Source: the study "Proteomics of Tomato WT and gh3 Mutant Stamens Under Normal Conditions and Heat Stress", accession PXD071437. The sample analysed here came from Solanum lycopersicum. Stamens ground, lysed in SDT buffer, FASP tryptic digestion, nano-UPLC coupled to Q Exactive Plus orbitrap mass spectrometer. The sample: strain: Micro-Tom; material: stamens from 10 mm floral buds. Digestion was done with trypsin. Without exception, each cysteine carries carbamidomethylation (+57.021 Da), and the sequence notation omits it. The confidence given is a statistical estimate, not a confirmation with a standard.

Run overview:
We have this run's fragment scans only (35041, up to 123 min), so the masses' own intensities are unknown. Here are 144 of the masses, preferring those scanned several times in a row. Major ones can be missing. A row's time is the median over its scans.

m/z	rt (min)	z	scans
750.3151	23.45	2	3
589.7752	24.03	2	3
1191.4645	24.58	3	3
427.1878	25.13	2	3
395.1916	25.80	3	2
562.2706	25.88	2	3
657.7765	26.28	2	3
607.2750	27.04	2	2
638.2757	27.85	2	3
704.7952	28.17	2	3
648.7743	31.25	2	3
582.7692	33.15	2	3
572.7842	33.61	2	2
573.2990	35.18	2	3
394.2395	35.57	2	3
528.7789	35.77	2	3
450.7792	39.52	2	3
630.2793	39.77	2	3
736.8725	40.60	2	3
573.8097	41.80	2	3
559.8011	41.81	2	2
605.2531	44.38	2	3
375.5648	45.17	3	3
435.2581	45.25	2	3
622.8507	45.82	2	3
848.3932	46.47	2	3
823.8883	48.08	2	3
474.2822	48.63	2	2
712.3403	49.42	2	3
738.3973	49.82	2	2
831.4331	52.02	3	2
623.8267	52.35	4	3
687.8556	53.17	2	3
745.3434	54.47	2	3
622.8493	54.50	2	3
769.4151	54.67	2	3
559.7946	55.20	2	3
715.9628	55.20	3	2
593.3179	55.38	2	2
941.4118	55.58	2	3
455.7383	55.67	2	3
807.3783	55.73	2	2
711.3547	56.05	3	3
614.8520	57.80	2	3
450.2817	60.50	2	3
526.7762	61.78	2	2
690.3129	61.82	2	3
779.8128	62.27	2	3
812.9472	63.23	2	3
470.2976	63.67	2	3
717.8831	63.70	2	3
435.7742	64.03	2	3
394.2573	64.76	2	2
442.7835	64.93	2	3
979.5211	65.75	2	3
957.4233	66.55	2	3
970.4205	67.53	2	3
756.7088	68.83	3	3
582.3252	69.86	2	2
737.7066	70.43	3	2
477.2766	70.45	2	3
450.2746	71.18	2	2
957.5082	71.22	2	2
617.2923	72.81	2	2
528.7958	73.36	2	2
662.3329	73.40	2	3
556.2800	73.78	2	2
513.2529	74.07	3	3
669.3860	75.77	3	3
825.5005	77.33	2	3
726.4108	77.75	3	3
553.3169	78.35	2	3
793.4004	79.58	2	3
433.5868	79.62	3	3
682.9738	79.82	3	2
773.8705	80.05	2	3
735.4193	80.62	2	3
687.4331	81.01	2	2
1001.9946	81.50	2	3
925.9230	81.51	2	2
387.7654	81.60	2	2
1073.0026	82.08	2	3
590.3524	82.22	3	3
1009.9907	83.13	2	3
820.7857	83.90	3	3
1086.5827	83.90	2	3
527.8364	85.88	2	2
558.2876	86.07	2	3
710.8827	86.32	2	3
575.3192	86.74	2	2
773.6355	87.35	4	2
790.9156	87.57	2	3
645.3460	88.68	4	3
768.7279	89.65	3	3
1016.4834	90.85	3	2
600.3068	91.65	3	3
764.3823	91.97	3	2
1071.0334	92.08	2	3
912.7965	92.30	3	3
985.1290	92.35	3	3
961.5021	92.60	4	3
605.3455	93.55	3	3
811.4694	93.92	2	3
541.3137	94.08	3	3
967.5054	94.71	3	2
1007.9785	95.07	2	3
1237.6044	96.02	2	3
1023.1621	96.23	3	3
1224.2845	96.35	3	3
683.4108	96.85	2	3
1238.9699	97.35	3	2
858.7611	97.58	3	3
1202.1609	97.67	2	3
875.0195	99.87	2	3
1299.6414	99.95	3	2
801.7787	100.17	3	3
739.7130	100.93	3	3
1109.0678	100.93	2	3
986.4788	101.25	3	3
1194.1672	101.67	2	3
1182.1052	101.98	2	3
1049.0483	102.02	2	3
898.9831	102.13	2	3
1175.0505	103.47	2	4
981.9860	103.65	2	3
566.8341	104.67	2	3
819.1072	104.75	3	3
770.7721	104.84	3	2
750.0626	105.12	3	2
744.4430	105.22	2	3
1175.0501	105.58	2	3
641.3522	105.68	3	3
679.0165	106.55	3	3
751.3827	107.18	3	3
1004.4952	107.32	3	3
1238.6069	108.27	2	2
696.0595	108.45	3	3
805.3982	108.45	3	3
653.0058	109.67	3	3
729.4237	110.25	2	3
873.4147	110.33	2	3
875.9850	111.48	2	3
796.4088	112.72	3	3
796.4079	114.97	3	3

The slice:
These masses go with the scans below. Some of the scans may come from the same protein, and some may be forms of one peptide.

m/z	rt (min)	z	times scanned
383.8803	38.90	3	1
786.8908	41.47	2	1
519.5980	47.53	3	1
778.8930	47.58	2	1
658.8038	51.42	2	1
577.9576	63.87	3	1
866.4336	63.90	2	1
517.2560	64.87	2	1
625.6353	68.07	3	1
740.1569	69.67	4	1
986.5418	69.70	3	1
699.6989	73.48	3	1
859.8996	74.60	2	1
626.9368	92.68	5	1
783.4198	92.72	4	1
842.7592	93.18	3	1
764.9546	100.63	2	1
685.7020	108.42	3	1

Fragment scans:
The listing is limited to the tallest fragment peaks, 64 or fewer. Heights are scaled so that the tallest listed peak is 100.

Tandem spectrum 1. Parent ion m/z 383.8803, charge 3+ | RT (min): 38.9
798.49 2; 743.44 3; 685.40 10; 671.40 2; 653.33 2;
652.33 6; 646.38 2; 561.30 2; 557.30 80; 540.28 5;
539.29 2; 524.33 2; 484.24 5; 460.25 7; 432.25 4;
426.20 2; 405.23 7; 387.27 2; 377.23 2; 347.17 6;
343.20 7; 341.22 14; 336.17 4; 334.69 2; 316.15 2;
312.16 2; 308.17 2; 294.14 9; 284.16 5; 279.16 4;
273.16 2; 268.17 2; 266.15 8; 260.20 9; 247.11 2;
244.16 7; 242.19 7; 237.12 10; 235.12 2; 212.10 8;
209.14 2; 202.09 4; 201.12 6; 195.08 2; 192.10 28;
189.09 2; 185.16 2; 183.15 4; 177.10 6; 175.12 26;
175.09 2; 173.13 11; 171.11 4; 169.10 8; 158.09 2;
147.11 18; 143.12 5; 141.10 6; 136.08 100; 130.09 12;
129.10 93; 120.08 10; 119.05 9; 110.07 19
ID: YTSLKPLGDR
Confidence in the match: 99%
Lower-ranked matches: none in contention
Assigned peaks:
136.08 → imm. Y
143.12 → int LG-CO
158.09 → y1-NH3
171.11 → int LG
173.13 → int SL-CO
175.12 → y1
189.09 → int TS
201.12 → int SL
237.12 → a2
242.19 → int LK
247.11 → b2-H2O
268.17 → int PLG
279.16 → y5++
334.69 → y6-NH3++
343.20 → y6++
347.17 → y3
460.25 → y4
539.29 → y5-H2O
540.28 → y5-NH3
557.30 → y5
685.40 → y6
798.49 → y7

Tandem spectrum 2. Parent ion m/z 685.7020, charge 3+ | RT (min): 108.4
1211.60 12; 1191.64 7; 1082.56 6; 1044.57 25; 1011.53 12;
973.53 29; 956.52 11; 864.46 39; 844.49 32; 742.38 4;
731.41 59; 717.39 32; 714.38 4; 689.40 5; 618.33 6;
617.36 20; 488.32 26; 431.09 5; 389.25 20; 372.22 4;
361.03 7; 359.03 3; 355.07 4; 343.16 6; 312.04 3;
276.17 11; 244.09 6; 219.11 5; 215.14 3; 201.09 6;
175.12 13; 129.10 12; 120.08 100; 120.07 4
ID: KFVADGVFFAELNEVLTR
Confidence in the match: 99%
Lower-ranked matches: none in contention
Assigned peaks:
120.08 → imm. F
175.12 → y1
201.09 → int AE
215.14 → int LT
219.11 → int FA
244.09 → int NE
276.17 → b2
343.16 → int NEV
372.22 → y3-NH3
389.25 → y3
488.32 → y4
617.36 → y5
618.33 → b6
689.40 → a7
714.38 → y6-NH3
717.39 → b7
731.41 → y6
844.49 → y7
864.46 → b8
956.52 → y8-NH3
973.53 → y8
1011.53 → b9
1044.57 → y9
1082.56 → b10
1191.64 → y10
1211.60 → b11

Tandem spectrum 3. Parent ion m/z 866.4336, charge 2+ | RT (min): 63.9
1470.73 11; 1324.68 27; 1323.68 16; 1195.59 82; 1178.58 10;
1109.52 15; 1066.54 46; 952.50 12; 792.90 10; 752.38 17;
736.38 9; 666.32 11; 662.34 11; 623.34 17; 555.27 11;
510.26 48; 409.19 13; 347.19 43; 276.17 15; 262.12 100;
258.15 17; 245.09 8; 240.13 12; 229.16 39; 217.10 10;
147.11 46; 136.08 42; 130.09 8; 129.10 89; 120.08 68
ID: FNFKENTVELYAEK
Confidence in the match: 99%
Lower-ranked matches: none in contention
Assigned peaks:
120.08 → imm. F
129.10 → y1-H2O
130.09 → y1-NH3
136.08 → imm. Y
147.11 → y1
245.09 → b2-NH3
258.15 → y2-H2O
262.12 → b2
276.17 → int FK
347.19 → y3
409.19 → b3
510.26 → y4
555.27 → b9++
623.34 → y5
662.34 → y11++
666.32 → b5
752.38 → y6
792.90 → y13++
952.50 → y8
1066.54 → y9
1109.52 → b9
1195.59 → y10
1323.68 → y11

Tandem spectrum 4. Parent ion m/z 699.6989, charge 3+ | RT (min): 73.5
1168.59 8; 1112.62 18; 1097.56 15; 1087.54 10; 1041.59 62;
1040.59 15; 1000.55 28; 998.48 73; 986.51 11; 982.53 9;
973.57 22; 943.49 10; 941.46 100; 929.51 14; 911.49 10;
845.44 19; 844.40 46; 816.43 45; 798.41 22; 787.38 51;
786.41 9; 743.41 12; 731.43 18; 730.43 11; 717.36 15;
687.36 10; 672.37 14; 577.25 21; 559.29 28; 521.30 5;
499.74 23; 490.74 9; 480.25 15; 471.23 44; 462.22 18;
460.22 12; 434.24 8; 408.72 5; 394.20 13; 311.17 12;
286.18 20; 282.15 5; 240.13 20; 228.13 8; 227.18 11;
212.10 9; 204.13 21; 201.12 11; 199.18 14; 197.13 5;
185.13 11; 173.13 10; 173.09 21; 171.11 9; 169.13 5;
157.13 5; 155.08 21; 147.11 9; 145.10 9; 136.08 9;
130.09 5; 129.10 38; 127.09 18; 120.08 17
ID: EKPSFGAVIAVGPGPLDEEGK
Confidence in the match: 99%
Lower-ranked matches: none in contention
Assigned peaks:
120.08 → imm. F
127.09 → int GP-CO
129.10 → y1-H2O
130.09 → y1-NH3
147.11 → y1
155.08 → int GP
157.13 → int IA-CO
171.11 → int AV
185.13 → int IA
204.13 → y2
212.10 → int GPG
228.13 → int GAV
240.13 → b2-H2O
311.17 → int VGPG
394.20 → y7++
408.72 → b8++
460.22 → int PSFGA
462.22 → y4
471.23 → y9++
480.25 → int PGPLD
490.74 → y10-H2O++
499.74 → y10++
559.29 → int PSFGAV
577.25 → y5
717.36 → b7
787.38 → y7
798.41 → b8-H2O
816.43 → b8
844.40 → y8
911.49 → b9-H2O
929.51 → b9
941.46 → y9
982.53 → b10-H2O
998.48 → y10
1000.55 → b10
1097.56 → y11
1168.59 → y12

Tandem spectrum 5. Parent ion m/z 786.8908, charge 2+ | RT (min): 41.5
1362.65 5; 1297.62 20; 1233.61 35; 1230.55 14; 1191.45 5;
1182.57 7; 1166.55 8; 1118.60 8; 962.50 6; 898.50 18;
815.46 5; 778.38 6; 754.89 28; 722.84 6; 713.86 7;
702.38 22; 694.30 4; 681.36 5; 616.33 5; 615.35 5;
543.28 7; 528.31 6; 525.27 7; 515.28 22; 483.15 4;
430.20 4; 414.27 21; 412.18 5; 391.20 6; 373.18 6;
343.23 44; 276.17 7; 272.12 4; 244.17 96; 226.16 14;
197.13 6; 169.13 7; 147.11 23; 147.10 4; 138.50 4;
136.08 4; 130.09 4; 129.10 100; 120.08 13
ID: FKDGYM(+15.99)ISSGQPVK
Confidence in the match: 99%
Lower-ranked matches: none in contention
Assigned peaks:
120.08 → imm. F
129.10 → y1-H2O
130.09 → y1-NH3
136.08 → imm. Y
147.11 → y1
276.17 → b2
343.23 → y3
391.20 → b3
483.15 → int DGYM(+15.99)
528.31 → y5
615.35 → y6
702.38 → y7
754.89 → precursor-CH4SO++
778.38 → precursor-NH3++
815.46 → y8
898.50 → y9-CH4SO
962.50 → y9
1166.55 → b11-CH4SO
1182.57 → y11
1230.55 → b11
1233.61 → y12-CH4SO
1297.62 → y12

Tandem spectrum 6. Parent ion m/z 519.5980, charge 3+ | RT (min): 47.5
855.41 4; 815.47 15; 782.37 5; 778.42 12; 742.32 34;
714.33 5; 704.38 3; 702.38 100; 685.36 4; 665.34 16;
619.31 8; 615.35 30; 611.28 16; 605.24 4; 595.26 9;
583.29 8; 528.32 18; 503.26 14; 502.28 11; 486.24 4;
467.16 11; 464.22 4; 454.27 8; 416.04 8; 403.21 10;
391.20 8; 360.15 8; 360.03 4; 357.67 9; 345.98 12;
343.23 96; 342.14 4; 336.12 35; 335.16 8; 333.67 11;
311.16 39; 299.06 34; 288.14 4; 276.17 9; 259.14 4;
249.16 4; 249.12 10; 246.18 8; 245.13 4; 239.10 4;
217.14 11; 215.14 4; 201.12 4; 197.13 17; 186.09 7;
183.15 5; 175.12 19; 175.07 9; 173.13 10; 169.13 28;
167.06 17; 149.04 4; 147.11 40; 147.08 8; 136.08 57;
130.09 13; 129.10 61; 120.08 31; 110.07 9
Compared with scan 5, this peptide measures about 15.99 Da lighter. Shared peaks include scan 5's b2, b3, y1, y3, y5, y6, y7 and y8.
ID: FKDGYMISSGQPVK
Confidence in the match: 99%
Lower-ranked matches: none in contention
Assigned peaks:
120.08 → imm. F
129.10 → y1-H2O
130.09 → y1-NH3
136.08 → imm. Y
147.08 → int SS-CO
147.11 → y1
169.13 → int PV-CO
173.13 → int IS-CO
175.07 → int SS
186.09 → int GQ
197.13 → int PV
201.12 → int IS
246.18 → y2
259.14 → b2-NH3
276.17 → b2
336.12 → int DGY
343.23 → y3
360.15 → int SSGQ
391.20 → b3
454.27 → y4-NH3
464.22 → int KDGY
467.16 → int DGYM
528.32 → y5
583.29 → a5
611.28 → b5
615.35 → y6
702.38 → y7
714.33 → a6
742.32 → b6
815.47 → y8
855.41 → b7
Likely interfering peptide: YPIYVGGNR/2 at m/z 519.77, with y1 175.12, y4 403.21, y5 502.28, y6 665.34, y7 778.42

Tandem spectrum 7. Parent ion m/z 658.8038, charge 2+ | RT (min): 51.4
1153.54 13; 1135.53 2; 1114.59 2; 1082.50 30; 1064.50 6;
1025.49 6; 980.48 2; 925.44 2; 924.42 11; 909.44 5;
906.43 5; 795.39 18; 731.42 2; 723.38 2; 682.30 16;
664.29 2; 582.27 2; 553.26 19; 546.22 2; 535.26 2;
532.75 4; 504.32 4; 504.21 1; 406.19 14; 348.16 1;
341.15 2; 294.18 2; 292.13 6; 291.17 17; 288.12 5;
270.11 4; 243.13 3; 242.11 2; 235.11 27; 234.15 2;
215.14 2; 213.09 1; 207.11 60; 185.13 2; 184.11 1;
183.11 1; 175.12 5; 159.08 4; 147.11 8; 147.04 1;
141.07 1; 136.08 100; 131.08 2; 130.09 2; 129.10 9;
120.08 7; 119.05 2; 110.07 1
ID: YAGTELEFDGSK
Confidence in the match: 99%
Lower-ranked matches: none in contention
Assigned peaks:
120.08 → imm. F
129.10 → y1-H2O
130.09 → y1-NH3
131.08 → int GT-CO
136.08 → imm. Y
141.07 → int GT-H2O
147.11 → y1
159.08 → int GT
207.11 → a2
215.14 → int EL-CO
234.15 → y2
235.11 → b2
243.13 → int EL
270.11 → int GTE-H2O
288.12 → int GTE
291.17 → y3
292.13 → b3
406.19 → y4
504.21 → b5-H2O
532.75 → y10-H2O++
535.26 → y5-H2O
553.26 → y5
664.29 → y6-H2O
682.30 → y6
795.39 → y7
906.43 → y8-H2O
924.42 → y8
1025.49 → y9
1064.50 → y10-H2O
1082.50 → y10
1135.53 → y11-H2O
1153.54 → y11

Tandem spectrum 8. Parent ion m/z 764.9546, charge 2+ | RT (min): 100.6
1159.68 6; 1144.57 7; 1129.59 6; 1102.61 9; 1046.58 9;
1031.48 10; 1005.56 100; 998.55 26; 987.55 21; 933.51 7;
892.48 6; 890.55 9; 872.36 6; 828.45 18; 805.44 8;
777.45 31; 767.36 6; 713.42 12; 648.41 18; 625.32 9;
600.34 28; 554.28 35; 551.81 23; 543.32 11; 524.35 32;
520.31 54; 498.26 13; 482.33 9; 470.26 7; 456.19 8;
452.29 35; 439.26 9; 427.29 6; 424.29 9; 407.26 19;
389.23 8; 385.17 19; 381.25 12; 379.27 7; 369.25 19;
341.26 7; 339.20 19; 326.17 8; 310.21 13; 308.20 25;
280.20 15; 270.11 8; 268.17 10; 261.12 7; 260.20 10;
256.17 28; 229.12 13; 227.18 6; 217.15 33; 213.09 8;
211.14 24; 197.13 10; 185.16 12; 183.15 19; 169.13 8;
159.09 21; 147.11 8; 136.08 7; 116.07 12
ID: LPVAAPVEIDPPIVV
Confidence in the match: 98%
Lower-ranked matches: none in contention
Assigned peaks:
183.15 → a2
211.14 → b2
217.15 → y2
268.17 → int PVA
308.20 → int PPI
310.21 → b3
326.17 → int PVE
339.20 → int PVAA
381.25 → b4
407.26 → int PPIV
424.29 → a5
427.29 → y4
439.26 → int PVEI
452.29 → b5
524.35 → y5
554.28 → int PVEID
648.41 → b7
777.45 → b8
987.55 → b10-H2O
1005.56 → b10
1102.61 → b11

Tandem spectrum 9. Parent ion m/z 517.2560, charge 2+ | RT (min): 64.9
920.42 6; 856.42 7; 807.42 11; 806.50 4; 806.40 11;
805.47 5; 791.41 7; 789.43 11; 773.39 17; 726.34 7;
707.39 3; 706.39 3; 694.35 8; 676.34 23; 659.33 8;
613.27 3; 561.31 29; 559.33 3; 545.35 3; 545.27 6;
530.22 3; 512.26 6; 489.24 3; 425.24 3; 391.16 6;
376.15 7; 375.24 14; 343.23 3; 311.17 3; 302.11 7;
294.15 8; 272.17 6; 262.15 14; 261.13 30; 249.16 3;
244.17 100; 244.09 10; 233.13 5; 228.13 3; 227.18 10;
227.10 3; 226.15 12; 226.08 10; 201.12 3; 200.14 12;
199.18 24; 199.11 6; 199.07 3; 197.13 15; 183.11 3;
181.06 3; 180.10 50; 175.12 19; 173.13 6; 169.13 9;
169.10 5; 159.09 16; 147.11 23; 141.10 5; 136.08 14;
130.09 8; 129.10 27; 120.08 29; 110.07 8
ID: IM(+15.99)LDWDPK
Confidence in the match: 99%
Lower-ranked matches: none in contention
Assigned peaks:
129.10 → y1-H2O
130.09 → y1-NH3
147.11 → y1
159.09 → imm. W
197.13 → b2-CH4SO
226.15 → y2-H2O
233.13 → a2
244.17 → y2
261.13 → b2
376.15 → int M(+15.99)LD
425.24 → b4-CH4SO
489.24 → b4
530.22 → int LDWD
545.27 → y4
726.34 → b6-CH4SO
773.39 → y6
856.42 → y7-CH4SO
920.42 → y7

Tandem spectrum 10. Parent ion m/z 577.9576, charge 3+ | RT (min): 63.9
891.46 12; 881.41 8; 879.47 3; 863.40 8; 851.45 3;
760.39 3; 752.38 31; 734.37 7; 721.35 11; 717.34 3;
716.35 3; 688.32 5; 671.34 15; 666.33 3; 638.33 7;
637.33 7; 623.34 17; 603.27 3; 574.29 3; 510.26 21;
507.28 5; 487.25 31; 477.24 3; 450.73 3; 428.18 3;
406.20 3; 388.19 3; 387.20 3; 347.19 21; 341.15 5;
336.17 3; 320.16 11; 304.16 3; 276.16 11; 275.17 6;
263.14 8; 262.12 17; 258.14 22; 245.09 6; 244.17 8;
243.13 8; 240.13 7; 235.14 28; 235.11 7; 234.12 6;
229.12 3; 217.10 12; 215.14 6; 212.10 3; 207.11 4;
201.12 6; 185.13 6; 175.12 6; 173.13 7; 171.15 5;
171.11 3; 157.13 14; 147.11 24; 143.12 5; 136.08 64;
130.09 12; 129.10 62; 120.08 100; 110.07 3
Same neutral mass as scan 3, in a different charge state and at about the same time. Shared peaks include scan 3's b2, b5, y1, y3, y4, y5 and y6.
ID: FNFKENTVELYAEK
Confidence in the match: 99%
Lower-ranked matches: none in contention
Assigned peaks:
120.08 → imm. F
129.10 → y1-H2O
130.09 → y1-NH3
136.08 → imm. Y
147.11 → y1
173.13 → int TV-CO
201.12 → int TV
207.11 → int YA-CO
215.14 → int EL-CO
229.12 → int VE
234.12 → a2
235.11 → int YA
243.13 → int EL
245.09 → b2-NH3
258.14 → y2-H2O
262.12 → b2
276.16 → y2
347.19 → y3
388.19 → int ELY-H2O
406.20 → int ELY
510.26 → y4
623.34 → y5
666.33 → b5
734.37 → y6-H2O
752.38 → y6
851.45 → y7
863.40 → b7-H2O
881.41 → b7

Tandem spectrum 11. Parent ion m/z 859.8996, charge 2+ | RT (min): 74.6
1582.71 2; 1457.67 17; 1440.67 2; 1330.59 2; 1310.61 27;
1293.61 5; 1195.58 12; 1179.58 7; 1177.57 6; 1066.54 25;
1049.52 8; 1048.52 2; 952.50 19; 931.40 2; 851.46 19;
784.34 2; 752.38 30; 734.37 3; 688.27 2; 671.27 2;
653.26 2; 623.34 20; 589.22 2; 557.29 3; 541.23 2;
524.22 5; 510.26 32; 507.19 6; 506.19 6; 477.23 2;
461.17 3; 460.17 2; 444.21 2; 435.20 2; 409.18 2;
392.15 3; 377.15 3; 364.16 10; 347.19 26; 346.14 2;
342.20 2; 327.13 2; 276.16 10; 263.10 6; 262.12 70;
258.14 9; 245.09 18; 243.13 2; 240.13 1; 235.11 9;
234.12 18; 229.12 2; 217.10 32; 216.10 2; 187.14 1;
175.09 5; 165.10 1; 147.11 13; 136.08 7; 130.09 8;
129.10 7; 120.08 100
ID: FNFDENTVELYAEK
Confidence in the match: 99%
Lower-ranked matches: none in contention
Assigned peaks:
120.08 → imm. F
129.10 → y1-H2O
130.09 → y1-NH3
136.08 → imm. Y
147.11 → y1
216.10 → int NT
229.12 → int VE
234.12 → a2
235.11 → int YA
243.13 → int EL
245.09 → b2-NH3
258.14 → y2-H2O
262.12 → b2
263.10 → int FD
276.16 → y2
342.20 → int VEL
347.19 → y3
377.15 → int NFD
409.18 → b3
444.21 → int ENTV
477.23 → int ELYA
506.19 → int NFDE
507.19 → b4-NH3
510.26 → y4
524.22 → b4
623.34 → y5
653.26 → b5
734.37 → y6-H2O
752.38 → y6
851.46 → y7
952.50 → y8
1049.52 → y9-NH3
1066.54 → y9
1177.57 → y10-H2O
1195.58 → y10
1310.61 → y11
1457.67 → y12

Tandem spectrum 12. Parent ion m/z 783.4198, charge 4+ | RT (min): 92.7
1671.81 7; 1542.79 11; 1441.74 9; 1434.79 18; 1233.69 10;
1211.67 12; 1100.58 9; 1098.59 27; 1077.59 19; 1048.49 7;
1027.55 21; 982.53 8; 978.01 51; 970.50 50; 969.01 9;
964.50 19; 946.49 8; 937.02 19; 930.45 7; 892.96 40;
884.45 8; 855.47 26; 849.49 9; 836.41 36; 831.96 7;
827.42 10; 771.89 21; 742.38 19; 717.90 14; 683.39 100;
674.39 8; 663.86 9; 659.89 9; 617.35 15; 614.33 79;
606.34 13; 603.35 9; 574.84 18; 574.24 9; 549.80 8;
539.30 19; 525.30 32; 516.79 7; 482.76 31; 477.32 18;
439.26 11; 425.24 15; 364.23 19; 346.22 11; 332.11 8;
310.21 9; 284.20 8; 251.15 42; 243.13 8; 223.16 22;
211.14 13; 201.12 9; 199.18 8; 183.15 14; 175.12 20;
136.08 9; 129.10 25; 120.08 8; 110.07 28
ID: HLILKEDDIVGILETDDIKDLQPLNDR
Confidence in the match: 99%
Lower-ranked matches: none in contention
Assigned peaks:
110.07 → imm. H
175.12 → y1
183.15 → int PL-CO
211.14 → int PL
223.16 → a2
243.13 → int LE
251.15 → b2
284.20 → int GIL
332.11 → int TDD
346.22 → b3-H2O
364.23 → b3
425.24 → b7++
477.32 → b4
482.76 → b8++
539.30 → b9++
549.80 → y9++
606.34 → y10++
614.33 → y5
617.35 → b11++
663.86 → y11++
742.38 → y6
771.89 → y13++
827.42 → y14-H2O++
836.41 → y14++
849.49 → b7
855.47 → y7
884.45 → y15-NH3++
892.96 → y15++
946.49 → b8-H2O
964.50 → b8
969.01 → y17-H2O++
970.50 → y8
978.01 → y17++
1027.55 → y18++
1077.59 → b9
1098.59 → y9
1211.67 → y10
1233.69 → b11
1441.74 → y12
1542.79 → y13
1671.81 → y14

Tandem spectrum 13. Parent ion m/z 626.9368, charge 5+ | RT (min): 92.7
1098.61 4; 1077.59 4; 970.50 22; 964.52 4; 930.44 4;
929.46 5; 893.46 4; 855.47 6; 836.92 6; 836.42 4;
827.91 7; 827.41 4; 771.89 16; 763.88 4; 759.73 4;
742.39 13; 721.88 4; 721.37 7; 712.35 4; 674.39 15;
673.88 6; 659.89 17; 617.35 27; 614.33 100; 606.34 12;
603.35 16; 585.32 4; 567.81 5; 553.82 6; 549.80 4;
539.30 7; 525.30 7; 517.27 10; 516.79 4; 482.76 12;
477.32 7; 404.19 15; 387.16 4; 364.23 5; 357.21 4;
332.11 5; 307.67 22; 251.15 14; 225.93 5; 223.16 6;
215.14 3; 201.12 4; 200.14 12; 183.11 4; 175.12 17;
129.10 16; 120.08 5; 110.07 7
Same neutral mass as scan 12, in a different charge state and at about the same time. Shared peaks include that scan's y6, y7, y8, y9, y9++, y10++, y13++ and y14++.
ID: HLILKEDDIVGILETDDIKDLQPLNDR
Confidence in the match: 99%
Lower-ranked matches: none in contention
Assigned peaks:
110.07 → imm. H
175.12 → y1
223.16 → a2
251.15 → b2
307.67 → y5++
332.11 → int TDD
357.21 → int DIK
364.23 → b3
387.16 → y3-NH3
404.19 → y3
477.32 → b4
482.76 → b8++
517.27 → y4
539.30 → b9++
549.80 → y9++
606.34 → y10++
614.33 → y5
617.35 → b11++
673.88 → b12++
712.35 → y12-H2O++
721.37 → y12++
742.39 → y6
771.89 → y13++
827.41 → y14-H2O++
827.91 → y14-NH3++
836.42 → y14++
836.92 → y14++ isotope
855.47 → y7
964.52 → b8
970.50 → y8
1077.59 → b9
1098.61 → y9

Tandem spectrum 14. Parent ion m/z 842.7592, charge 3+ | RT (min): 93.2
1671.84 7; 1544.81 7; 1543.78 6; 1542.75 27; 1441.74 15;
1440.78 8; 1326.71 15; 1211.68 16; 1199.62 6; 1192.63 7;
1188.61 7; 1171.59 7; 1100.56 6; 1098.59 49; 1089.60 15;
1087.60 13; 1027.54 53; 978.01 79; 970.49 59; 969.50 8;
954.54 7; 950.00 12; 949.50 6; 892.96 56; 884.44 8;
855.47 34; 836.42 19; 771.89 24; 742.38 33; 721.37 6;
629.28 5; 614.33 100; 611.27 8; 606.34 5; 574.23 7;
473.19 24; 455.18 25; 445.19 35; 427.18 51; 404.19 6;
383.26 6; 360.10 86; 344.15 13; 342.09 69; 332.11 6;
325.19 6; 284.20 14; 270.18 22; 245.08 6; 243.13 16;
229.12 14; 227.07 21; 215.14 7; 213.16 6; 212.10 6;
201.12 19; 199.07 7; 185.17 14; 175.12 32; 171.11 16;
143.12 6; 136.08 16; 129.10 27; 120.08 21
Compared with scan 13, the neutral mass is about 604.39 Da lighter. Shared peaks include scan 13's y5, y6, y7, y8, y9, y10++, y12++ and y13++. Moved by the same mass: scan 13's b9 to 473.19 (b4 here).
ID: EDDIVGILETDDIKDLQPLNDR
Confidence in the match: 99%
Lower-ranked matches: none in contention
Assigned peaks:
143.12 → int GI-CO
171.11 → int GI
175.12 → y1
185.17 → int IV-CO
201.12 → int DI-CO
213.16 → int IV
215.14 → int LE-CO
227.07 → b2-H2O
229.12 → int DI
243.13 → int LE
245.08 → b2
270.18 → int IVG
284.20 → int GIL
325.19 → int PLN
332.11 → a3
342.09 → b3-H2O
344.15 → int DDI
360.10 → b3
383.26 → int IVGI
404.19 → y3
445.19 → a4
455.18 → b4-H2O
473.19 → b4
606.34 → y10++
611.27 → b6-H2O
614.33 → y5
629.28 → b6
721.37 → y12++
742.38 → y6
771.89 → y13++
836.42 → b15++
855.47 → y7
884.44 → b16-NH3++
892.96 → b16++
949.50 → y16++
950.00 → y16++ isotope
969.50 → y17-NH3++
970.49 → y8
978.01 → y17++
1027.54 → y18++
1098.59 → y9
1211.68 → y10
1326.71 → y11
1441.74 → y12
1542.75 → y13
1671.84 → y14

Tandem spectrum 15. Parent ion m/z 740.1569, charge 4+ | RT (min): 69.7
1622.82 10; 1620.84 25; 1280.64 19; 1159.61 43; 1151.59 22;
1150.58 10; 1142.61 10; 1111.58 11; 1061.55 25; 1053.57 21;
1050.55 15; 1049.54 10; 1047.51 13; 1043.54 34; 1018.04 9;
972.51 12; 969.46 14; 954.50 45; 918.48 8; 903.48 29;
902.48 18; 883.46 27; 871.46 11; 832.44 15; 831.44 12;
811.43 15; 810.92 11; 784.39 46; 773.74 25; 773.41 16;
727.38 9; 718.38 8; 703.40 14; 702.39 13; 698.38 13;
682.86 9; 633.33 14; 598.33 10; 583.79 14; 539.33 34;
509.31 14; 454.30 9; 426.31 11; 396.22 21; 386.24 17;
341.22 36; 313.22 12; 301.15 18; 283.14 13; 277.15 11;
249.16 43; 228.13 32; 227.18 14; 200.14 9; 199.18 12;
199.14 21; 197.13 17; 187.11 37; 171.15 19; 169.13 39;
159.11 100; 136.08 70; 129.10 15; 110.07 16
ID: SVGGILLPVSAQSKPQGGEVVAVGEGHSIGK
Confidence in the match: 99%
Lower-ranked matches: none in contention
Assigned peaks:
110.07 → imm. H
129.10 → y1-H2O
159.11 → y3++
169.13 → int PV-CO
171.15 → int VV-CO
187.11 → b2
197.13 → int PV
199.14 → int VV
199.18 → int IL-CO
227.18 → int IL
228.13 → int GGI
283.14 → b4-H2O
301.15 → b4
341.22 → int GGIL
386.24 → y4-H2O
396.22 → b5-H2O
509.31 → b6-H2O
598.33 → y6
727.38 → y7
773.41 → y24+++
773.74 → y24+++ isotope
784.39 → y8
810.92 → y17++
811.43 → y17++ isotope
883.46 → y9
918.48 → y19++
954.50 → y10
1018.04 → y21++
1053.57 → y11
1061.55 → y22++
1159.61 → y24++
1620.84 → y17

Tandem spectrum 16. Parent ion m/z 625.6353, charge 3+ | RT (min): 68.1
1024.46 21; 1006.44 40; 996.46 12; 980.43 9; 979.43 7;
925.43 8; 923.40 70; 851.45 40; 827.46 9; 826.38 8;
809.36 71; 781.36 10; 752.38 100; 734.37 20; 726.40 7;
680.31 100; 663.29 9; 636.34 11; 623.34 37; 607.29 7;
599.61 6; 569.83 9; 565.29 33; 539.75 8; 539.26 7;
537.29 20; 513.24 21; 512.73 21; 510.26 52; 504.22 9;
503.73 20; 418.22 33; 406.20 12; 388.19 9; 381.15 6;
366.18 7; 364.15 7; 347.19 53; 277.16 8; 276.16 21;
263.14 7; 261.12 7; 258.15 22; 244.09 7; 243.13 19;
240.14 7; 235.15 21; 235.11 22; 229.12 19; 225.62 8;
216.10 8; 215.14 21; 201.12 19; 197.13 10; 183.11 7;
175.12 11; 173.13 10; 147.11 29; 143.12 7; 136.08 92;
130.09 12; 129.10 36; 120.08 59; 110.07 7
Compared with scan 11, this peptide measures about 156.10 Da heavier. Shared peaks include that scan's y1, y2, y3, y4, y5, y6 and y7. Shifted by that mass: scan 11's b2 to 418.22 (b3 here), b3 to 565.29 (b4 here), b4 to 680.31 (b5 here), b5 to 809.36 (b6 here).
ID: RFNFDENTVELYAEK
Confidence in the match: 99%
Lower-ranked matches: none in contention
Assigned peaks:
120.08 → imm. F
129.10 → y1-H2O
130.09 → y1-NH3
136.08 → imm. Y
147.11 → y1
173.13 → int TV-CO
183.11 → int TV-H2O
201.12 → int TV
215.14 → int EL-CO
216.10 → int NT
229.12 → int VE
235.11 → int YA
243.13 → int EL
244.09 → int EN
258.15 → y2-H2O
276.16 → y2
277.16 → int LY
347.19 → y3
364.15 → int YAE
388.19 → int ELY-H2O
406.20 → int ELY
418.22 → b3
503.73 → b8-H2O++
504.22 → b8-NH3++
510.26 → y4
512.73 → b8++
513.24 → b8++ isotope
537.29 → a4
565.29 → b4
623.34 → y5
663.29 → b5-NH3
680.31 → b5
734.37 → y6-H2O
752.38 → y6
781.36 → a6
809.36 → b6
851.45 → y7
923.40 → b7
996.46 → a8
1006.44 → b8-H2O
1024.46 → b8

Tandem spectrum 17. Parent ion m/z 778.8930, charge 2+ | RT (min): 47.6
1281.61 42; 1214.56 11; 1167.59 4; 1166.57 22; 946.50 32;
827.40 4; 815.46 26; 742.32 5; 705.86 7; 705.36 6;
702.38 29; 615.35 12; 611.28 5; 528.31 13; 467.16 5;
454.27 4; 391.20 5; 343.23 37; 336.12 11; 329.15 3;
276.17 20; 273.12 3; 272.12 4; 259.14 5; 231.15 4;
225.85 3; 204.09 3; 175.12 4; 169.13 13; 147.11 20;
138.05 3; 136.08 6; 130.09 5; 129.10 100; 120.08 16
Same neutral mass as scan 6, in a different charge state and at about the same time. Recurring here: scan 6's b5, b6, y1, y3, y5, y6, y7 and y8.
ID: FKDGYMISSGQPVK
Confidence in the match: 99%
Lower-ranked matches: none in contention
Assigned peaks:
120.08 → imm. F
129.10 → y1-H2O
130.09 → y1-NH3
136.08 → imm. Y
147.11 → y1
259.14 → b2-NH3
273.12 → int SGQ
276.17 → b2
336.12 → int DGY
343.23 → y3
391.20 → b3
454.27 → y4-NH3
467.16 → int DGYM
528.31 → y5
611.28 → b5
615.35 → y6
702.38 → y7
705.36 → y13++
705.86 → y13++ isotope
742.32 → b6
815.46 → y8
946.50 → y9
1166.57 → y11
1214.56 → b11
1281.61 → y12

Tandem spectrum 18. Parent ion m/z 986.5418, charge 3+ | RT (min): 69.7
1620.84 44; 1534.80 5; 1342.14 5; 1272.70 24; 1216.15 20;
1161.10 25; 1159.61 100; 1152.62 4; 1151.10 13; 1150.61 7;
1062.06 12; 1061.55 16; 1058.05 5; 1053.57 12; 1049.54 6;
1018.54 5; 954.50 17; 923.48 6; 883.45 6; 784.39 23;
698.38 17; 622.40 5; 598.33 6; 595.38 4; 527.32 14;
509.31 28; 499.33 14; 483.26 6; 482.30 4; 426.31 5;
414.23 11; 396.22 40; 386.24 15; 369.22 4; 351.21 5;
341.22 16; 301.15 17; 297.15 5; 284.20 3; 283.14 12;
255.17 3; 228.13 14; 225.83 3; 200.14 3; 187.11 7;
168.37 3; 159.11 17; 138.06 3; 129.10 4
The same neutral mass as scan 15, in a different charge state and at about the same time. Shared peaks include scan 15's y6, y8, y9, y10, y11, y17, y22++ and y24++.
ID: SVGGILLPVSAQSKPQGGEVVAVGEGHSIGK
Confidence in the match: 90%
Lower-ranked matches: none in contention
Assigned peaks:
129.10 → y1-H2O
159.11 → y3++
187.11 → b2
228.13 → int GGI
283.14 → b4-H2O
284.20 → int GIL
301.15 → b4
341.22 → int GGIL
386.24 → y4-H2O
396.22 → b5-H2O
414.23 → b5
483.26 → int PVSAQ
499.33 → a6
509.31 → b6-H2O
527.32 → b6
598.33 → y6
622.40 → b7-H2O
784.39 → y8
883.45 → y9
954.50 → y10
1053.57 → y11
1061.55 → y22++
1150.61 → y24-H2O++
1151.10 → y24-NH3++
1159.61 → y24++
1216.15 → y25++
1272.70 → y26++
1620.84 → y17

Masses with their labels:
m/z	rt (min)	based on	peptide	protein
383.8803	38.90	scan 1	YTSLKPLGDR	20 kDa chaperonin, chloroplastic (A0A3Q7J408)
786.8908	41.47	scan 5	FKDGYM(+15.99)ISSGQPVK	KH type-2 domain-containing protein (A0A3Q7HBR5)
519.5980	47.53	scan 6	FKDGYMISSGQPVK	KH type-2 domain-containing protein (A0A3Q7HBR5)
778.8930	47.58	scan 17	FKDGYMISSGQPVK	KH type-2 domain-containing protein (A0A3Q7HBR5)
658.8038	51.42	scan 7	YAGTELEFDGSK	20 kDa chaperonin, chloroplastic (A0A3Q7J408)
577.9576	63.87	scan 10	FNFKENTVELYAEK	a variant or close relative of KH type-2 domain-containing protein (A0A3Q7HBR5)
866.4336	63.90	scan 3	FNFKENTVELYAEK	a variant or close relative of KH type-2 domain-containing protein (A0A3Q7HBR5)
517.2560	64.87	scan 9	IM(+15.99)LDWDPK	KH type-2 domain-containing protein (A0A3Q7HBR5)
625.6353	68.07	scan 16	RFNFDENTVELYAEK	KH type-2 domain-containing protein (A0A3Q7HBR5)
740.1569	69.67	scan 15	SVGGILLPVSAQSKPQGGEVVAVGEGHSIGK	20 kDa chaperonin, chloroplastic (A0A3Q7J408)
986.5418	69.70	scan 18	SVGGILLPVSAQSKPQGGEVVAVGEGHSIGK	20 kDa chaperonin, chloroplastic (A0A3Q7J408)
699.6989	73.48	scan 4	EKPSFGAVIAVGPGPLDEEGK	20 kDa chaperonin, chloroplastic (A0A3Q7J408)
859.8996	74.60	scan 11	FNFDENTVELYAEK	KH type-2 domain-containing protein (A0A3Q7HBR5)
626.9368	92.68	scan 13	HLILKEDDIVGILETDDIKDLQPLNDR	20 kDa chaperonin, chloroplastic (A0A3Q7J408)
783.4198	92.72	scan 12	HLILKEDDIVGILETDDIKDLQPLNDR	20 kDa chaperonin, chloroplastic (A0A3Q7J408)
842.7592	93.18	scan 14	EDDIVGILETDDIKDLQPLNDR	20 kDa chaperonin, chloroplastic (A0A3Q7J408)
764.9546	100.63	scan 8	LPVAAPVEIDPPIVV	KH type-2 domain-containing protein (A0A3Q7HBR5)
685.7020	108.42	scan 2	KFVADGVFFAELNEVLTR	KH type-2 domain-containing protein (A0A3Q7HBR5)

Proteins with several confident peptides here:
- Scans 1, 4, 7, 12, 13, 14, 15 and 18: 6 peptides of 20 kDa chaperonin, chloroplastic (LOC101253560, A0A3Q7J408). These scans cover residues 58-67, 79-109, 127-165 and 189-209 of its 252 residues.
- Scans 2, 3, 5, 6, 8, 9, 10, 11, 16 and 17: 7 peptides of KH type-2 domain-containing protein (LOC101257282, A0A3Q7HBR5) or of its close relatives.